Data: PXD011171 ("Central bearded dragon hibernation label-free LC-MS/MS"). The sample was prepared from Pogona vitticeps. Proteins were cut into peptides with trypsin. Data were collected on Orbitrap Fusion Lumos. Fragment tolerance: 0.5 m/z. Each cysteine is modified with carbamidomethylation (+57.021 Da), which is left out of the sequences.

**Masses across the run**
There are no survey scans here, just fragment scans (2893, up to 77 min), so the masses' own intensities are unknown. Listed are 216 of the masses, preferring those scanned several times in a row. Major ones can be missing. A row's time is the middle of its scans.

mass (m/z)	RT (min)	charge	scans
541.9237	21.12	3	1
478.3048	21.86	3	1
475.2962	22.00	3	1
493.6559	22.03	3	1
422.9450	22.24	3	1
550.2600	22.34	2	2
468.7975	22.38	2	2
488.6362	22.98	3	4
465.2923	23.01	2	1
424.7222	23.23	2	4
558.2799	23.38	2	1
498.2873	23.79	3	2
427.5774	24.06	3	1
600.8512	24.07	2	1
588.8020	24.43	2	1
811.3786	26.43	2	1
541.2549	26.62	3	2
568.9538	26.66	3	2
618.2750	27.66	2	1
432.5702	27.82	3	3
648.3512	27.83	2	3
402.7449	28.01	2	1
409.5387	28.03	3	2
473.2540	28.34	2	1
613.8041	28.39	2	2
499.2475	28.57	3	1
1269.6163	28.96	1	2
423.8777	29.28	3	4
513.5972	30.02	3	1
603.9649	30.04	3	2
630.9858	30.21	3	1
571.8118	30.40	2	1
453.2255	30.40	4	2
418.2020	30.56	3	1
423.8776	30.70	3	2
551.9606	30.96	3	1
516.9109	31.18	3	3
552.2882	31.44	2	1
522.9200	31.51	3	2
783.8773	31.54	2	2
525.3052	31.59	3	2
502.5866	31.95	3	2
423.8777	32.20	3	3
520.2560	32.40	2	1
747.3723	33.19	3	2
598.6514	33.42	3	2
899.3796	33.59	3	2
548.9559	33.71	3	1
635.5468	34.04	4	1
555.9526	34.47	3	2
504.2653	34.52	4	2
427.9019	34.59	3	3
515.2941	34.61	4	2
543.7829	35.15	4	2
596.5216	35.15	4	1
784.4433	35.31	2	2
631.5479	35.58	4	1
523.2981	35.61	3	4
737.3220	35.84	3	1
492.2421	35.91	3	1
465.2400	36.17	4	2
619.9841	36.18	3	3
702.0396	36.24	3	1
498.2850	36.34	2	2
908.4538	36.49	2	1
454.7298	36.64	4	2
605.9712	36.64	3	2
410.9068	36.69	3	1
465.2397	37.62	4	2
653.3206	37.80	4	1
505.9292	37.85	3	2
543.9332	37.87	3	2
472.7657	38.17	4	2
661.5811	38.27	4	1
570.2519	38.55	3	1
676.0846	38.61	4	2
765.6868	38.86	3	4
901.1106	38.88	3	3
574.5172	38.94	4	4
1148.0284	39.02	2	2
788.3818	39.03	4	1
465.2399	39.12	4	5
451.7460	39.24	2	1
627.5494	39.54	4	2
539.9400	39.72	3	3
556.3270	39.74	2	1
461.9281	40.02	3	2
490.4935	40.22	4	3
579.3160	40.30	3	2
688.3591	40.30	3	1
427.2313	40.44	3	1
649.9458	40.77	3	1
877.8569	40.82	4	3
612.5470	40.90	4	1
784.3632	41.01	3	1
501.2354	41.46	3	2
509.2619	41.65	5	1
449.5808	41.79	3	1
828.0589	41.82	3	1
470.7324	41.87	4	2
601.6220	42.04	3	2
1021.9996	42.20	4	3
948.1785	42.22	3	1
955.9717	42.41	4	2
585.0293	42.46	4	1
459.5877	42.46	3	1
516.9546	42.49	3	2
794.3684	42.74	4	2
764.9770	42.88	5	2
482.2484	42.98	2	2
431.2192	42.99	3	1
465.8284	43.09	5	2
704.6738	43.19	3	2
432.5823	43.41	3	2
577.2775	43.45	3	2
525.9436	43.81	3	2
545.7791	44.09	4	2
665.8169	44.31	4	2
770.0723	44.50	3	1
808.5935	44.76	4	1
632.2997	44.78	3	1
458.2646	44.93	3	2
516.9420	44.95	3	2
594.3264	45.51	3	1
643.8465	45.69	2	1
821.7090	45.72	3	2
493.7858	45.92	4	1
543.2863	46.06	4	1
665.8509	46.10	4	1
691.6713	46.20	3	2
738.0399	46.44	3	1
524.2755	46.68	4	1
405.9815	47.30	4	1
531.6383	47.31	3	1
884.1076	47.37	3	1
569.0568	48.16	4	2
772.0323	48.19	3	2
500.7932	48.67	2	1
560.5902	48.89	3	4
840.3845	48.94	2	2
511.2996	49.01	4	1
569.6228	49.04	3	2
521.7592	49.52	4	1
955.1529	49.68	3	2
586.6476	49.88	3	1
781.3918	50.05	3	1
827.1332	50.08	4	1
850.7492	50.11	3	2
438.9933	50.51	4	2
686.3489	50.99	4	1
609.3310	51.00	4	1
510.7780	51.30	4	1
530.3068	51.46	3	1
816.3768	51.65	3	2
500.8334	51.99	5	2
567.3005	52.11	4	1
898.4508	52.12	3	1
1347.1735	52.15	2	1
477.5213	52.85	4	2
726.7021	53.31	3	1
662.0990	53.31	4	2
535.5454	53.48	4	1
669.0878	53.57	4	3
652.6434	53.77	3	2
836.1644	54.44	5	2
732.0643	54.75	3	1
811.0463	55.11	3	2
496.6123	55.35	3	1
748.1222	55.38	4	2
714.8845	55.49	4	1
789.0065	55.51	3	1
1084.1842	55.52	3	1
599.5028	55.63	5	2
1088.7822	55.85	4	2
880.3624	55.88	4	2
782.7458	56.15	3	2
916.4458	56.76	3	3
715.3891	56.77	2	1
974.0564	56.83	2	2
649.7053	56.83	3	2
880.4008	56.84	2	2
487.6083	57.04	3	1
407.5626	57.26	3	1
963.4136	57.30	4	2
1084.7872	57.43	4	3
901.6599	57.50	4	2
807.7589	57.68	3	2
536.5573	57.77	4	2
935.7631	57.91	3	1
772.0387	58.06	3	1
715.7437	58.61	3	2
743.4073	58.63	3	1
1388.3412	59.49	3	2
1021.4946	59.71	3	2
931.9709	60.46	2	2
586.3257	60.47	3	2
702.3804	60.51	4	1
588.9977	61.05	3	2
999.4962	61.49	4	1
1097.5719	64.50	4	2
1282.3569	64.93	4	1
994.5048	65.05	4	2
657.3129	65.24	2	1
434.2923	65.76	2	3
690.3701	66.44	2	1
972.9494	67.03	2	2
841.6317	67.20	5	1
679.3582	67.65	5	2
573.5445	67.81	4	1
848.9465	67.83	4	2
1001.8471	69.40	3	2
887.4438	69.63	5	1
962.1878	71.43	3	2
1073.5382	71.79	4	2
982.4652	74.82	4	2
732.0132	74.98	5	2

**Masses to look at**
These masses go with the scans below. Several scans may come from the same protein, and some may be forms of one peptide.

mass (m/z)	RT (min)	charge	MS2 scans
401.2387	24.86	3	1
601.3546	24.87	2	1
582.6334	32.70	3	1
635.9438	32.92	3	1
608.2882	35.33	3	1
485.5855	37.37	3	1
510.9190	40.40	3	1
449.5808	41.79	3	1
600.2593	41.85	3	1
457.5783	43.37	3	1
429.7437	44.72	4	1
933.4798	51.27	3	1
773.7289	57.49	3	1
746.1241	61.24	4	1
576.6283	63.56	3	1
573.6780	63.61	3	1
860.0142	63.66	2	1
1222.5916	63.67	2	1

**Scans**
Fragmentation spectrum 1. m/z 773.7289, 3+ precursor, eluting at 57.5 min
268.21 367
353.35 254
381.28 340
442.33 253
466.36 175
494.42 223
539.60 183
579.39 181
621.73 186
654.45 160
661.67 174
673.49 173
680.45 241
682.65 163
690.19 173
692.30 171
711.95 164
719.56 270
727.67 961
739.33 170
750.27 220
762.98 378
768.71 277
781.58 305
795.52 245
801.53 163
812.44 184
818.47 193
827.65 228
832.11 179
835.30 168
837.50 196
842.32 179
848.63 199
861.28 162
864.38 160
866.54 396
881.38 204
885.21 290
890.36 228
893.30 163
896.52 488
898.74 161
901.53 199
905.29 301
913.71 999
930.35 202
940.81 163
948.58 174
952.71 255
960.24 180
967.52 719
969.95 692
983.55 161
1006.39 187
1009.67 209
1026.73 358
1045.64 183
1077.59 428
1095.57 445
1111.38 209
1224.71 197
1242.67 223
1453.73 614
Likeliest peptide: PGLLLGDEAPNFQADTTHGPIR - 99%
Annotation:
442.33  y4
579.39  y5
680.45  y6
781.58  y7
896.52  y8
967.52  y9
1095.57  y10
1242.67  y11
621.73  y11++
1453.73  y13
727.67  y13++
762.98  y14++
827.65  y15++
885.21  y16++
913.71  y17++
969.95  y18++
1026.73  y19++
268.21  b3
381.28  b4
494.42  b5
795.52  b8
866.54  b9
1077.59  b11
539.60  b11++
1224.71  b12
818.47  y15-H2O++
353.35  a4
466.36  a5

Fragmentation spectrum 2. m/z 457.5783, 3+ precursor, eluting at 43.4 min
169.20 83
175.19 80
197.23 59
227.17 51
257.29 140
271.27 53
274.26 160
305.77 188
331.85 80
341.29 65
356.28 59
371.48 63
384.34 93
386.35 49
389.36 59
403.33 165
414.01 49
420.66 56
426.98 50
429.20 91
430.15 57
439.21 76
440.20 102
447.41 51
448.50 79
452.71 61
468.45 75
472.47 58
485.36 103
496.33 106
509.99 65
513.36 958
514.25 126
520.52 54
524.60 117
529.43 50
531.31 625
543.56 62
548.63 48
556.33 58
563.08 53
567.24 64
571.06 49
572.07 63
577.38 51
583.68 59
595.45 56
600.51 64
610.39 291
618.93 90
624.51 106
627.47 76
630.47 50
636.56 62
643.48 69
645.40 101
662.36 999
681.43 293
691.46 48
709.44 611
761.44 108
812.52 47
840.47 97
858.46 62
Likeliest peptide: NRLEPVMQEVR - 99%
Annotation:
175.19  y1
274.26  y2
403.33  y3
531.31  y4
662.36  y5
331.85  y5++
761.44  y6
858.46  y7
271.27  b2
384.34  b3
513.36  b4
610.39  b5
305.77  b5++
709.44  b6
840.47  b7
645.40  y5-NH3
496.33  b4-NH3
691.46  b6-H2O
356.28  a3
257.29  b4++ or y2-NH3
514.25  b4 13C

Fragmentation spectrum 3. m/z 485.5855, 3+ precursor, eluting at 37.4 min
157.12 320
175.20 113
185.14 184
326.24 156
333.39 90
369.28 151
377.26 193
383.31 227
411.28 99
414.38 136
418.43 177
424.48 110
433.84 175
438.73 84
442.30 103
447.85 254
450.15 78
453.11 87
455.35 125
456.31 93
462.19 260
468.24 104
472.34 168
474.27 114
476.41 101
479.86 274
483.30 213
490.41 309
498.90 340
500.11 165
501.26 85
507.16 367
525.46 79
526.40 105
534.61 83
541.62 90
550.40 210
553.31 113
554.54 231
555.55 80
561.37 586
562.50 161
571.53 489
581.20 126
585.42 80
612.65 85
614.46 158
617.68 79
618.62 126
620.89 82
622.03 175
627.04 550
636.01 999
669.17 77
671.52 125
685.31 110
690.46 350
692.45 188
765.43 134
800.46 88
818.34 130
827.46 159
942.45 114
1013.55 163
Likeliest peptide: ALEKADHEALAMR - 99%
Annotation:
175.20  y1
377.26  y3
490.41  y4
561.37  y5
690.46  y6
827.46  y7
414.38  y7++
942.45  y8
1013.55  y9
507.16  y9++
571.53  y10++
636.01  y11++
692.45  y12++
185.14  b2
442.30  b4
765.43  b7
383.31  b7++
447.85  b8++
483.30  b9++
627.04  y11-H2O++
438.73  b8-H2O++
474.27  b9-H2O++
157.12  y1-H2O or a2
479.86  precursor-H2O+++
562.50  y5 13C

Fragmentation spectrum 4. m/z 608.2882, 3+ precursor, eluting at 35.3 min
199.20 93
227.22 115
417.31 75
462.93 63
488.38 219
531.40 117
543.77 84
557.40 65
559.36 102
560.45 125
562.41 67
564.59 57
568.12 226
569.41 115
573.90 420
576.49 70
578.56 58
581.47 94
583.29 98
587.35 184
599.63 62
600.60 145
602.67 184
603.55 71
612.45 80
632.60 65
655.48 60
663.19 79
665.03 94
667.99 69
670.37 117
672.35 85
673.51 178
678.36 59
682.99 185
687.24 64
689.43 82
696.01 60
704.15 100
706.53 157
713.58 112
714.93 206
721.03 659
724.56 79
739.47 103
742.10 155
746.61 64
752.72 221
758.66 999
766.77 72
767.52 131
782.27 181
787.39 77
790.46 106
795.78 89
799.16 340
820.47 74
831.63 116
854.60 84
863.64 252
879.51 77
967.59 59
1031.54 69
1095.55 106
Likeliest peptide: PENASTKGAFM(ox)NAAAGNR - 99%
Annotation:
417.31  y4
488.38  y5
559.36  y6
673.51  y7
820.47  y8
967.59  y9
1095.55  y11
612.45  y12++
663.19  y13++
706.53  y14++
742.10  y15++
799.16  y16++
863.64  y17++
227.22  b2
704.15  b14++
739.47  b15++
655.48  y7-H2O
854.60  y17-H2O++
583.29  b6-NH3
767.52  b8-H2O
199.20  a2
602.67  precursor-H2O+++

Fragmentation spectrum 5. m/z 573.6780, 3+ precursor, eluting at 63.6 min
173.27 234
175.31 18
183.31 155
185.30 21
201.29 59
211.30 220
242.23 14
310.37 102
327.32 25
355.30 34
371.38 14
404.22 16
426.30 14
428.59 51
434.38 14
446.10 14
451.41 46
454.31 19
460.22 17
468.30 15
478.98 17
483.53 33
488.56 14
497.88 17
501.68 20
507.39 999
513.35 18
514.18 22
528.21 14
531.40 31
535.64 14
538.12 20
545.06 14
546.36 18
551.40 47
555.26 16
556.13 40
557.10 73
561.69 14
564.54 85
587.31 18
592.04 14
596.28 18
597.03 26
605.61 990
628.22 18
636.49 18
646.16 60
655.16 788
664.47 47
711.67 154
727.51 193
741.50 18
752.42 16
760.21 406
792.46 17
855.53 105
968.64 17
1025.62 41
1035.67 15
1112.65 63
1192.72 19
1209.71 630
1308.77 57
Likeliest peptide: SLPIVPSGIKYLYLR - 99%
Annotation:
451.41  y3
564.54  y4
727.51  y5
855.53  y6
968.64  y7
1025.62  y8
1112.65  y9
557.10  y9++
1209.71  y10
605.61  y10++
1308.77  y11
655.16  y11++
711.67  y12++
760.21  y13++
507.39  y13+++
201.29  b2
173.27  a2

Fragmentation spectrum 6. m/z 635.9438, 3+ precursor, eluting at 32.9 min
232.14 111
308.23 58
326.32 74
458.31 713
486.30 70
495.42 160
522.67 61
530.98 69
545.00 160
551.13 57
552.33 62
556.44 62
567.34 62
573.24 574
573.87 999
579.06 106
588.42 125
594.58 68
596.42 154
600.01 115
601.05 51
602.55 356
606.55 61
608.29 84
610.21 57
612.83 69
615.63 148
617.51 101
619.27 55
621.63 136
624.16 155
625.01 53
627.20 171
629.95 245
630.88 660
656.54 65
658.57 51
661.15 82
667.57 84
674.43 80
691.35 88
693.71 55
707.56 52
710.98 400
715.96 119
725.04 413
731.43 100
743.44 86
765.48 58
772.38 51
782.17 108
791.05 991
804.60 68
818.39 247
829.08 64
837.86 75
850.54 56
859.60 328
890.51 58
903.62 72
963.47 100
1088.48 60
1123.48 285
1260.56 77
Likeliest peptide: TSHCSMREVSGTDPEGR - 99%
Annotation:
232.14  y2
458.31  y4
674.43  y6
731.43  y7
818.39  y8
710.98  y13++
791.05  y14++
859.60  y15++
326.32  b3
495.42  b8++
1088.48  b9
545.00  b9++
588.42  b10++
725.04  b13++
837.86  b15++
850.54  y15-H2O++
308.23  b3-H2O
715.96  b13-H2O++
573.24  y5 or b5
667.57  y12++ or b12++
629.95  precursor-H2O+++

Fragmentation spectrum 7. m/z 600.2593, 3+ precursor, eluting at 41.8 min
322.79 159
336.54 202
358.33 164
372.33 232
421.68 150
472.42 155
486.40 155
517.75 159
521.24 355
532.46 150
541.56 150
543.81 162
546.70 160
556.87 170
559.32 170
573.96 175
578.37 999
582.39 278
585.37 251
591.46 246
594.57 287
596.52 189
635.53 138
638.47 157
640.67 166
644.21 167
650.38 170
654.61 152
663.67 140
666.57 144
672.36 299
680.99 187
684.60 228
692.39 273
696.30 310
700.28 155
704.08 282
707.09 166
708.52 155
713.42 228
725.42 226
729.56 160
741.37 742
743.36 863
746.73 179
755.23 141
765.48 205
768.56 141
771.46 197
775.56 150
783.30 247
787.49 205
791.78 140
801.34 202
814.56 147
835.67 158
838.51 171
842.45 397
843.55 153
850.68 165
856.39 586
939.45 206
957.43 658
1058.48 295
Likeliest peptide: CPHNYAVTDYGSCVR - 99%
Annotation:
521.24  y4
578.37  y5
741.37  y6
856.39  y7
957.43  y8
771.46  y13++
672.36  b5
743.36  b6
372.33  b6++
842.45  b7
421.68  b7++
472.42  b8++
1058.48  b9
594.57  precursor-H2O+++
843.55  b7 13C

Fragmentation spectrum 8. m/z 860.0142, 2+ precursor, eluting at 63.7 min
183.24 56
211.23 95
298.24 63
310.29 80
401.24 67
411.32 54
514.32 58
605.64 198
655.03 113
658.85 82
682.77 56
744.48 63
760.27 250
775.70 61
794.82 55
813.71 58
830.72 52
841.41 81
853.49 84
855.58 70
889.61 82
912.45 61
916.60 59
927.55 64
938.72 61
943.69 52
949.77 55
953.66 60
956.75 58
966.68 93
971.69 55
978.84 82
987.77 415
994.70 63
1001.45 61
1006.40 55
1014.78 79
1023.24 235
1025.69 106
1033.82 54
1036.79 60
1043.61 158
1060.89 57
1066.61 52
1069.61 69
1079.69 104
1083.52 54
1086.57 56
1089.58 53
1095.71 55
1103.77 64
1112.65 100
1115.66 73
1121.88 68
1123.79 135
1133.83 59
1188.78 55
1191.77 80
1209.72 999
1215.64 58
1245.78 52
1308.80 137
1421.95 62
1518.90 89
The same neutral mass as scan 5, at another charge and at about the same time. Shared peaks include that scan's y6, y8, y9, y10, y10++, y11, y11++ and y13++.
Likeliest peptide: SLPIVPSGIKYLYLR - 99%
Annotation:
855.58  y6
1025.69  y8
1112.65  y9
1209.72  y10
605.64  y10++
1308.80  y11
655.03  y11++
1421.95  y12
1518.90  y13
760.27  y13++
298.24  b3
411.32  b4
1095.71  y9-NH3
1191.77  y10-H2O
183.24  b2-H2O

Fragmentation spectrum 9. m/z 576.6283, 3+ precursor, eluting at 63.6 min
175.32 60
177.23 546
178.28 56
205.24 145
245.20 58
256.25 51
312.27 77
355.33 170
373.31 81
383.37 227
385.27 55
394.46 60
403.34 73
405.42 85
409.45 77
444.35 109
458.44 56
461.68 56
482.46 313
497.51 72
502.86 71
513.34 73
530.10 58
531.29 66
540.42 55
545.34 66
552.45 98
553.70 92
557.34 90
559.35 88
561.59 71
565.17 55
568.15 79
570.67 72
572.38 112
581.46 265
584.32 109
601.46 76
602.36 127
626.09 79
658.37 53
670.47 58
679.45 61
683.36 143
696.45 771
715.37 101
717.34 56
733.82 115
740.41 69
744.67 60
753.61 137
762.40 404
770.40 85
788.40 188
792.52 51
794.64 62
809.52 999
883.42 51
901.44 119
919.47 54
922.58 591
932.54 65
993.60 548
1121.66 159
Likeliest peptide: GFGTDEQAIIDVVAHR - 99%
Annotation:
175.32  y1
312.27  y2
383.37  y3
482.46  y4
581.46  y5
696.45  y6
809.52  y7
405.42  y7++
922.58  y8
993.60  y9
497.51  y9++
1121.66  y10
561.59  y10++
626.09  y11++
683.36  y12++
733.82  y13++
762.40  y14++
205.24  b2
919.47  b9
679.45  y6-NH3
792.52  y7-NH3
552.45  y10-H2O++
753.61  y14-H2O++
717.34  b7-H2O
788.40  b8-H2O
901.44  b9-H2O
177.23  a2

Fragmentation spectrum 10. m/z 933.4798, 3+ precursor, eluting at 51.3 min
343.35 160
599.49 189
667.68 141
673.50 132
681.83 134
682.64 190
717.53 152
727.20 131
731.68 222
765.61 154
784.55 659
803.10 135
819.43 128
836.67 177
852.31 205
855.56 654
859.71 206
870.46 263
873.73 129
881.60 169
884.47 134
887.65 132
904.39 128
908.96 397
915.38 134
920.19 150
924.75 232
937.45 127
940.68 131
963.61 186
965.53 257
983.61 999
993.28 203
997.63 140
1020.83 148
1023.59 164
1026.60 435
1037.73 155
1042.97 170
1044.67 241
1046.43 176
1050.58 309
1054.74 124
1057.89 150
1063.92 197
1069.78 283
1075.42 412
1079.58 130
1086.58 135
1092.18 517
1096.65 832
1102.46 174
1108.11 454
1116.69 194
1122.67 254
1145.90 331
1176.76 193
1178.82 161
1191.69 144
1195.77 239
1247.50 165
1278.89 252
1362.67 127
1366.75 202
Likeliest peptide: AGIPAQEVKEVYM(ox)GNVIQAGQGQAPAR - 99%
Annotation:
343.35  y3
599.49  y6
784.55  y8
855.56  y9
983.61  y10
1096.65  y11
1195.77  y12
1366.75  y14
1023.59  b10
1122.67  b11
852.31  b16++
908.96  b17++
963.61  b18-H2O++

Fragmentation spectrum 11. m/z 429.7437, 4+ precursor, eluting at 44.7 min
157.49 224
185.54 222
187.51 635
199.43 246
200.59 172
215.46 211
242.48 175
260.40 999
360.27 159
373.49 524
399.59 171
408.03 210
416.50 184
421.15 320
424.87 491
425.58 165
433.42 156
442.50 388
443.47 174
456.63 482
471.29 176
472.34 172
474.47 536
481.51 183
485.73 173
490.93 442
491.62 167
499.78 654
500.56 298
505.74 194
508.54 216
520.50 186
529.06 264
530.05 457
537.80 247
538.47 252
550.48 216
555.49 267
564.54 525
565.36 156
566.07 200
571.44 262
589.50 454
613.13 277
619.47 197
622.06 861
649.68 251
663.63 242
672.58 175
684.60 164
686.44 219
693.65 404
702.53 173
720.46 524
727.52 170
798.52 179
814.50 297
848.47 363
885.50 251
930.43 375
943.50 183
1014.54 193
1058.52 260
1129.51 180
Likeliest peptide: IAKELREASEDTILK - 99%
Annotation:
260.40  y2
373.49  y3
187.51  y3++
474.47  y4
589.50  y5
702.53  y12++
157.49  b3++
442.50  b4
555.49  b5
421.15  b7++
456.63  b8++
499.78  b9++
564.54  b10++
622.06  b11++
672.58  b12++
538.47  b5-NH3
490.93  b9-H2O++
613.13  b11-H2O++
663.63  b12-H2O++
693.65  b6-H2O or y12-H2O++

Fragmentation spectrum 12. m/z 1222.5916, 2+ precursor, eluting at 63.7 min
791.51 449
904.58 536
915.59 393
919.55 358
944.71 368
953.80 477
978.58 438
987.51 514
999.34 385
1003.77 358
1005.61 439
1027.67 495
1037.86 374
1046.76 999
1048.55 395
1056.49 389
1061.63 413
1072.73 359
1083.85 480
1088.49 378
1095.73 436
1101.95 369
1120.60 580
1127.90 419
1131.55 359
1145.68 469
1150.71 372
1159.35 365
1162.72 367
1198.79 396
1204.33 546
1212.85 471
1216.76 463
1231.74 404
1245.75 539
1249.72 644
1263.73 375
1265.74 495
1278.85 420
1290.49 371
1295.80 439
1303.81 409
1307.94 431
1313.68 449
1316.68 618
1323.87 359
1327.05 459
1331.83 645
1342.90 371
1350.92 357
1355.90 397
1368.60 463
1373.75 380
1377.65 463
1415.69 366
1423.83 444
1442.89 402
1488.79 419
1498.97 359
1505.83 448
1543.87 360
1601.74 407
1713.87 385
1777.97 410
Likeliest peptide: M(ox)DVTAKELTDEKETAVEFLSTA - 99%
Annotation:
791.51  b7
904.58  b8
1005.61  b9
1120.60  b10
1249.72  b11
1777.97  b16

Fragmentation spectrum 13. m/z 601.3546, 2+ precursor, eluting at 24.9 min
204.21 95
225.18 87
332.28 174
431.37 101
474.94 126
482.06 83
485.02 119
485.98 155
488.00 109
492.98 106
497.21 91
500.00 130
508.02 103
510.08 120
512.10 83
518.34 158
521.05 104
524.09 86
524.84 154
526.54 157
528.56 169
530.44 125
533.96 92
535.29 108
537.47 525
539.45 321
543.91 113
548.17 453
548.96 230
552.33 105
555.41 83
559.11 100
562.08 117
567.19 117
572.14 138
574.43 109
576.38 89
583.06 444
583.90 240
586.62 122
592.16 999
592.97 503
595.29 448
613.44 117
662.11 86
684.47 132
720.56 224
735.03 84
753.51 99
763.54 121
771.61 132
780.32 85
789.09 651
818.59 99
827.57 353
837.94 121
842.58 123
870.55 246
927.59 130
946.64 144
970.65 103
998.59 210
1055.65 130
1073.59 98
Likeliest peptide: VRGTAKASVGAGK - 99%
Annotation:
204.21  y2
332.28  y4
431.37  y5
518.34  y6
946.64  y11
613.44  b6
684.47  b7
870.55  b9
927.59  b10
998.59  b11
1055.65  b12
753.51  b8-H2O
842.58  a9
970.65  a11
592.16  precursor-H2O++

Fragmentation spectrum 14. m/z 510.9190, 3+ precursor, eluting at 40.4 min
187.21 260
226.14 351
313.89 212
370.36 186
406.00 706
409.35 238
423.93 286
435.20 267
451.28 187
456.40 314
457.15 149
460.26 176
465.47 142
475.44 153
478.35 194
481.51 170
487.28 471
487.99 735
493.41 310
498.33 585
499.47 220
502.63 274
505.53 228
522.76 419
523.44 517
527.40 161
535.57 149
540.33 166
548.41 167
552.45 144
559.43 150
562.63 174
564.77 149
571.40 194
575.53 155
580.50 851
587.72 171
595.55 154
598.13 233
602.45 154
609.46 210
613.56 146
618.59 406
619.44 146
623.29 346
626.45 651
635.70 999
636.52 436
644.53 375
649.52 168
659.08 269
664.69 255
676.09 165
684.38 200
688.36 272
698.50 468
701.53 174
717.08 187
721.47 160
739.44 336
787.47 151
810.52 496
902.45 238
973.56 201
Likeliest peptide: ENQDAYAIKSYTK - 99%
Annotation:
498.33  y4
626.45  y5
313.89  y5++
739.44  y6
370.36  y6++
810.52  y7
406.00  y7++
973.56  y8
522.76  y9++
580.50  y10++
644.53  y11++
701.53  y12++
487.28  b4
226.14  b2-H2O
721.47  b6 or y6-H2O
499.47  y4 13C

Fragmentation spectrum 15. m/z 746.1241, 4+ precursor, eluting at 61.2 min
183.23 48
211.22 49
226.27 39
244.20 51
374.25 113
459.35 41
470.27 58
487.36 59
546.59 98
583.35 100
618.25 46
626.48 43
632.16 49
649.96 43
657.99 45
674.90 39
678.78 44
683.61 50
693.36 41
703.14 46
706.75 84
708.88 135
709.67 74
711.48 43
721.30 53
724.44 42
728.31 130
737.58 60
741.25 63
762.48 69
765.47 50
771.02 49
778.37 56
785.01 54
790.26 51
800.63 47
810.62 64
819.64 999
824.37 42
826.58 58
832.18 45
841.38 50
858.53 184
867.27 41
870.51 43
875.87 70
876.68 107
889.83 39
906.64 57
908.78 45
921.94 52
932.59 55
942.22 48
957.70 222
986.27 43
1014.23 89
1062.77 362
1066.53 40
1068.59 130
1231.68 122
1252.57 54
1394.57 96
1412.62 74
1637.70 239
Likeliest peptide: FKPGDTVIPLYIPQCGECKFCLNPK - 99%
Annotation:
244.20  y2
778.37  y6
1066.53  y8
1252.57  y10
1412.62  y11
706.75  y11++
771.02  y12++
1637.70  y13
819.64  y13++
546.59  y13+++
875.87  y14++
957.70  y15++
1014.23  y16++
1062.77  y17++
708.88  y17+++
858.53  b8
1068.59  b10
1231.68  b11
1394.57  y11-H2O
728.31  b7-NH3
841.38  b8-NH3

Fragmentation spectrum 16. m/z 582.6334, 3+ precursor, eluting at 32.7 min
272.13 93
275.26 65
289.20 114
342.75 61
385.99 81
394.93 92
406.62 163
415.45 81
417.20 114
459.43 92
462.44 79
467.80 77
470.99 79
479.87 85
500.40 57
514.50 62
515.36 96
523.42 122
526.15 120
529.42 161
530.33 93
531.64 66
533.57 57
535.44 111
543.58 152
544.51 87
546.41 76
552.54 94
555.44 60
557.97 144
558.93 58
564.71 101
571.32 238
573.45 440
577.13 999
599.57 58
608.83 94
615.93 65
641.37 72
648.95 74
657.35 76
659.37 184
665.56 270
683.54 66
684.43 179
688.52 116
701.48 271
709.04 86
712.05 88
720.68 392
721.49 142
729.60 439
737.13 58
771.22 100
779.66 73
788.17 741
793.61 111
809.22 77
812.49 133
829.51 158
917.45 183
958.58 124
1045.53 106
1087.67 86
Likeliest peptide: CKQLEEEQQGLQKK - 99%
Annotation:
275.26  y2
573.45  y5
701.48  y6
829.51  y7
415.45  y7++
958.58  y8
479.87  y8++
1087.67  y9
608.83  y10++
665.56  y11++
729.60  y12++
793.61  y13++
289.20  b2
417.20  b3
659.37  b5
394.93  b6++
917.45  b7
459.43  b7++
1045.53  b8
523.42  b8++
615.93  b10++
555.44  y5-H2O
683.54  y6-H2O
684.43  y6-NH3
812.49  y7-NH3
470.99  y8-H2O++
535.44  y9-H2O++
272.13  b2-NH3
641.37  b5-H2O

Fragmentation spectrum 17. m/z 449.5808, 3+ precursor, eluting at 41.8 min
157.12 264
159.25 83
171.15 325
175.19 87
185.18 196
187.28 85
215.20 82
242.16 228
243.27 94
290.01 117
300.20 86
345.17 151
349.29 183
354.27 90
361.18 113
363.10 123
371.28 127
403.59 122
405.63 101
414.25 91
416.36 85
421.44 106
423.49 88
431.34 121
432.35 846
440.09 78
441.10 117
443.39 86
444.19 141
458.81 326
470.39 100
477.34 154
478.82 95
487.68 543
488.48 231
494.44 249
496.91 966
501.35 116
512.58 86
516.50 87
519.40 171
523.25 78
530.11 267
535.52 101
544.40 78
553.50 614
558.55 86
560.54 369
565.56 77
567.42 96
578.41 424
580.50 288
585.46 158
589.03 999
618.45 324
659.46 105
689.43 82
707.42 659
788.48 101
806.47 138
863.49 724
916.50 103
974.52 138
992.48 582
Likeliest peptide: GLALEGVETKSSR - 99%
Annotation:
175.19  y1
349.29  y3
477.34  y4
578.41  y5
707.42  y6
354.27  y6++
806.47  y7
863.49  y8
432.35  y8++
992.48  y9
496.91  y9++
553.50  y10++
589.03  y11++
171.15  b2
242.16  b3
157.12  y1-H2O
689.43  y6-H2O
788.48  y7-H2O
544.40  y10-H2O++
523.25  b6-H2O

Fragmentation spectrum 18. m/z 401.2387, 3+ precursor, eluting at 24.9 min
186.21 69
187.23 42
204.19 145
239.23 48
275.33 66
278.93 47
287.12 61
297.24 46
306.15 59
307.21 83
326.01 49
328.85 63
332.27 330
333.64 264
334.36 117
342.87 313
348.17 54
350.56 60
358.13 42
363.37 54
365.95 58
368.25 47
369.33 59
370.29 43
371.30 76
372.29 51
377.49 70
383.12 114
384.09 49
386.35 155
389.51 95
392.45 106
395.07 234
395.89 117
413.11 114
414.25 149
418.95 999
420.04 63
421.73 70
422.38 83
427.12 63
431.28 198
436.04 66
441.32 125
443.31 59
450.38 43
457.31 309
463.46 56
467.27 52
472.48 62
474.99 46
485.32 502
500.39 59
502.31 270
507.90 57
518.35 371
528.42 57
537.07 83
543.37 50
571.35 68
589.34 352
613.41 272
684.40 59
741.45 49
Same neutral mass as scan 13, at another charge and at about the same time. Recurring here: scan 13's b6, b7, y2, y4, y5 and y6.
Likeliest peptide: VRGTAKASVGAGK - 99%
Annotation:
204.19  y2
332.27  y4
431.28  y5
518.35  y6
589.34  y7
395.07  y9++
414.25  b4
485.32  b5
613.41  b6
307.21  b6++
684.40  b7
342.87  b7++
528.42  b12++
186.21  y2-H2O
467.27  b5-H2O
457.31  a5
333.64  b11+++ or b7-H2O++

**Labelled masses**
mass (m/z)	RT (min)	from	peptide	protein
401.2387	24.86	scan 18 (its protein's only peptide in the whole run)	VRGTAKASVGAGK	RPS24 (rests on one peptide)
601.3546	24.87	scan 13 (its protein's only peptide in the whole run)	VRGTAKASVGAGK	RPS24 (rests on one peptide)
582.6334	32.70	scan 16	CKQLEEEQQGLQKK	TPM2
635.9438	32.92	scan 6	TSHCSMREVSGTDPEGR	APOB
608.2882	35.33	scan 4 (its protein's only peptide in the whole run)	PENASTKGAFM(ox)NAAAGNR	CCT4 (rests on one peptide)
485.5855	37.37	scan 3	ALEKADHEALAMR	BCAP31
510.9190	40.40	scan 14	ENQDAYAIKSYTK	ACAT1
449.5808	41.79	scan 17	GLALEGVETKSSR	APOB
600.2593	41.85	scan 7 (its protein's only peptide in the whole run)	CPHNYAVTDYGSCVR	receptor protein-tyrosine kinase (A0ABM5GLZ5) (rests on one peptide)
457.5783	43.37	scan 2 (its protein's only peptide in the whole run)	NRLEPVMQEVR	APOA1 (rests on one peptide)
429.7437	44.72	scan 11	IAKELREASEDTILK	ATP5ME
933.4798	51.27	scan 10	AGIPAQEVKEVYM(ox)GNVIQAGQGQAPAR	ACAT1
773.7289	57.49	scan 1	PGLLLGDEAPNFQADTTHGPIR	PRDX6
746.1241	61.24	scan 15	FKPGDTVIPLYIPQCGECKFCLNPK	S-(hydroxymethyl)glutathione dehydrogenase (A0A6J0UCX9)
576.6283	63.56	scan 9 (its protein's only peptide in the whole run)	GFGTDEQAIIDVVAHR	ANXA7 (rests on one peptide)
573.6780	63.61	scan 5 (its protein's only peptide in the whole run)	SLPIVPSGIKYLYLR	LUM (rests on one peptide)
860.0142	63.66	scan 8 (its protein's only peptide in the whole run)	SLPIVPSGIKYLYLR	LUM (rests on one peptide)
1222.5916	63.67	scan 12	M(ox)DVTAKELTDEKETAVEFLSTA	MDH1

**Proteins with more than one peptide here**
- Scans 6 and 17: 2 peptides of LOW QUALITY PROTEIN: apolipoprotein B-100 (APOB, A0A6J0VKM0). These scans cover residues 85-101 and 301-313 of its 4561 residues.
- Scans 10 and 14: 2 peptides of acetyl-CoA C-acetyltransferase (ACAT1, A0A6J0UHU2). These scans cover residues 68-94 and 198-210 of its 416 residues.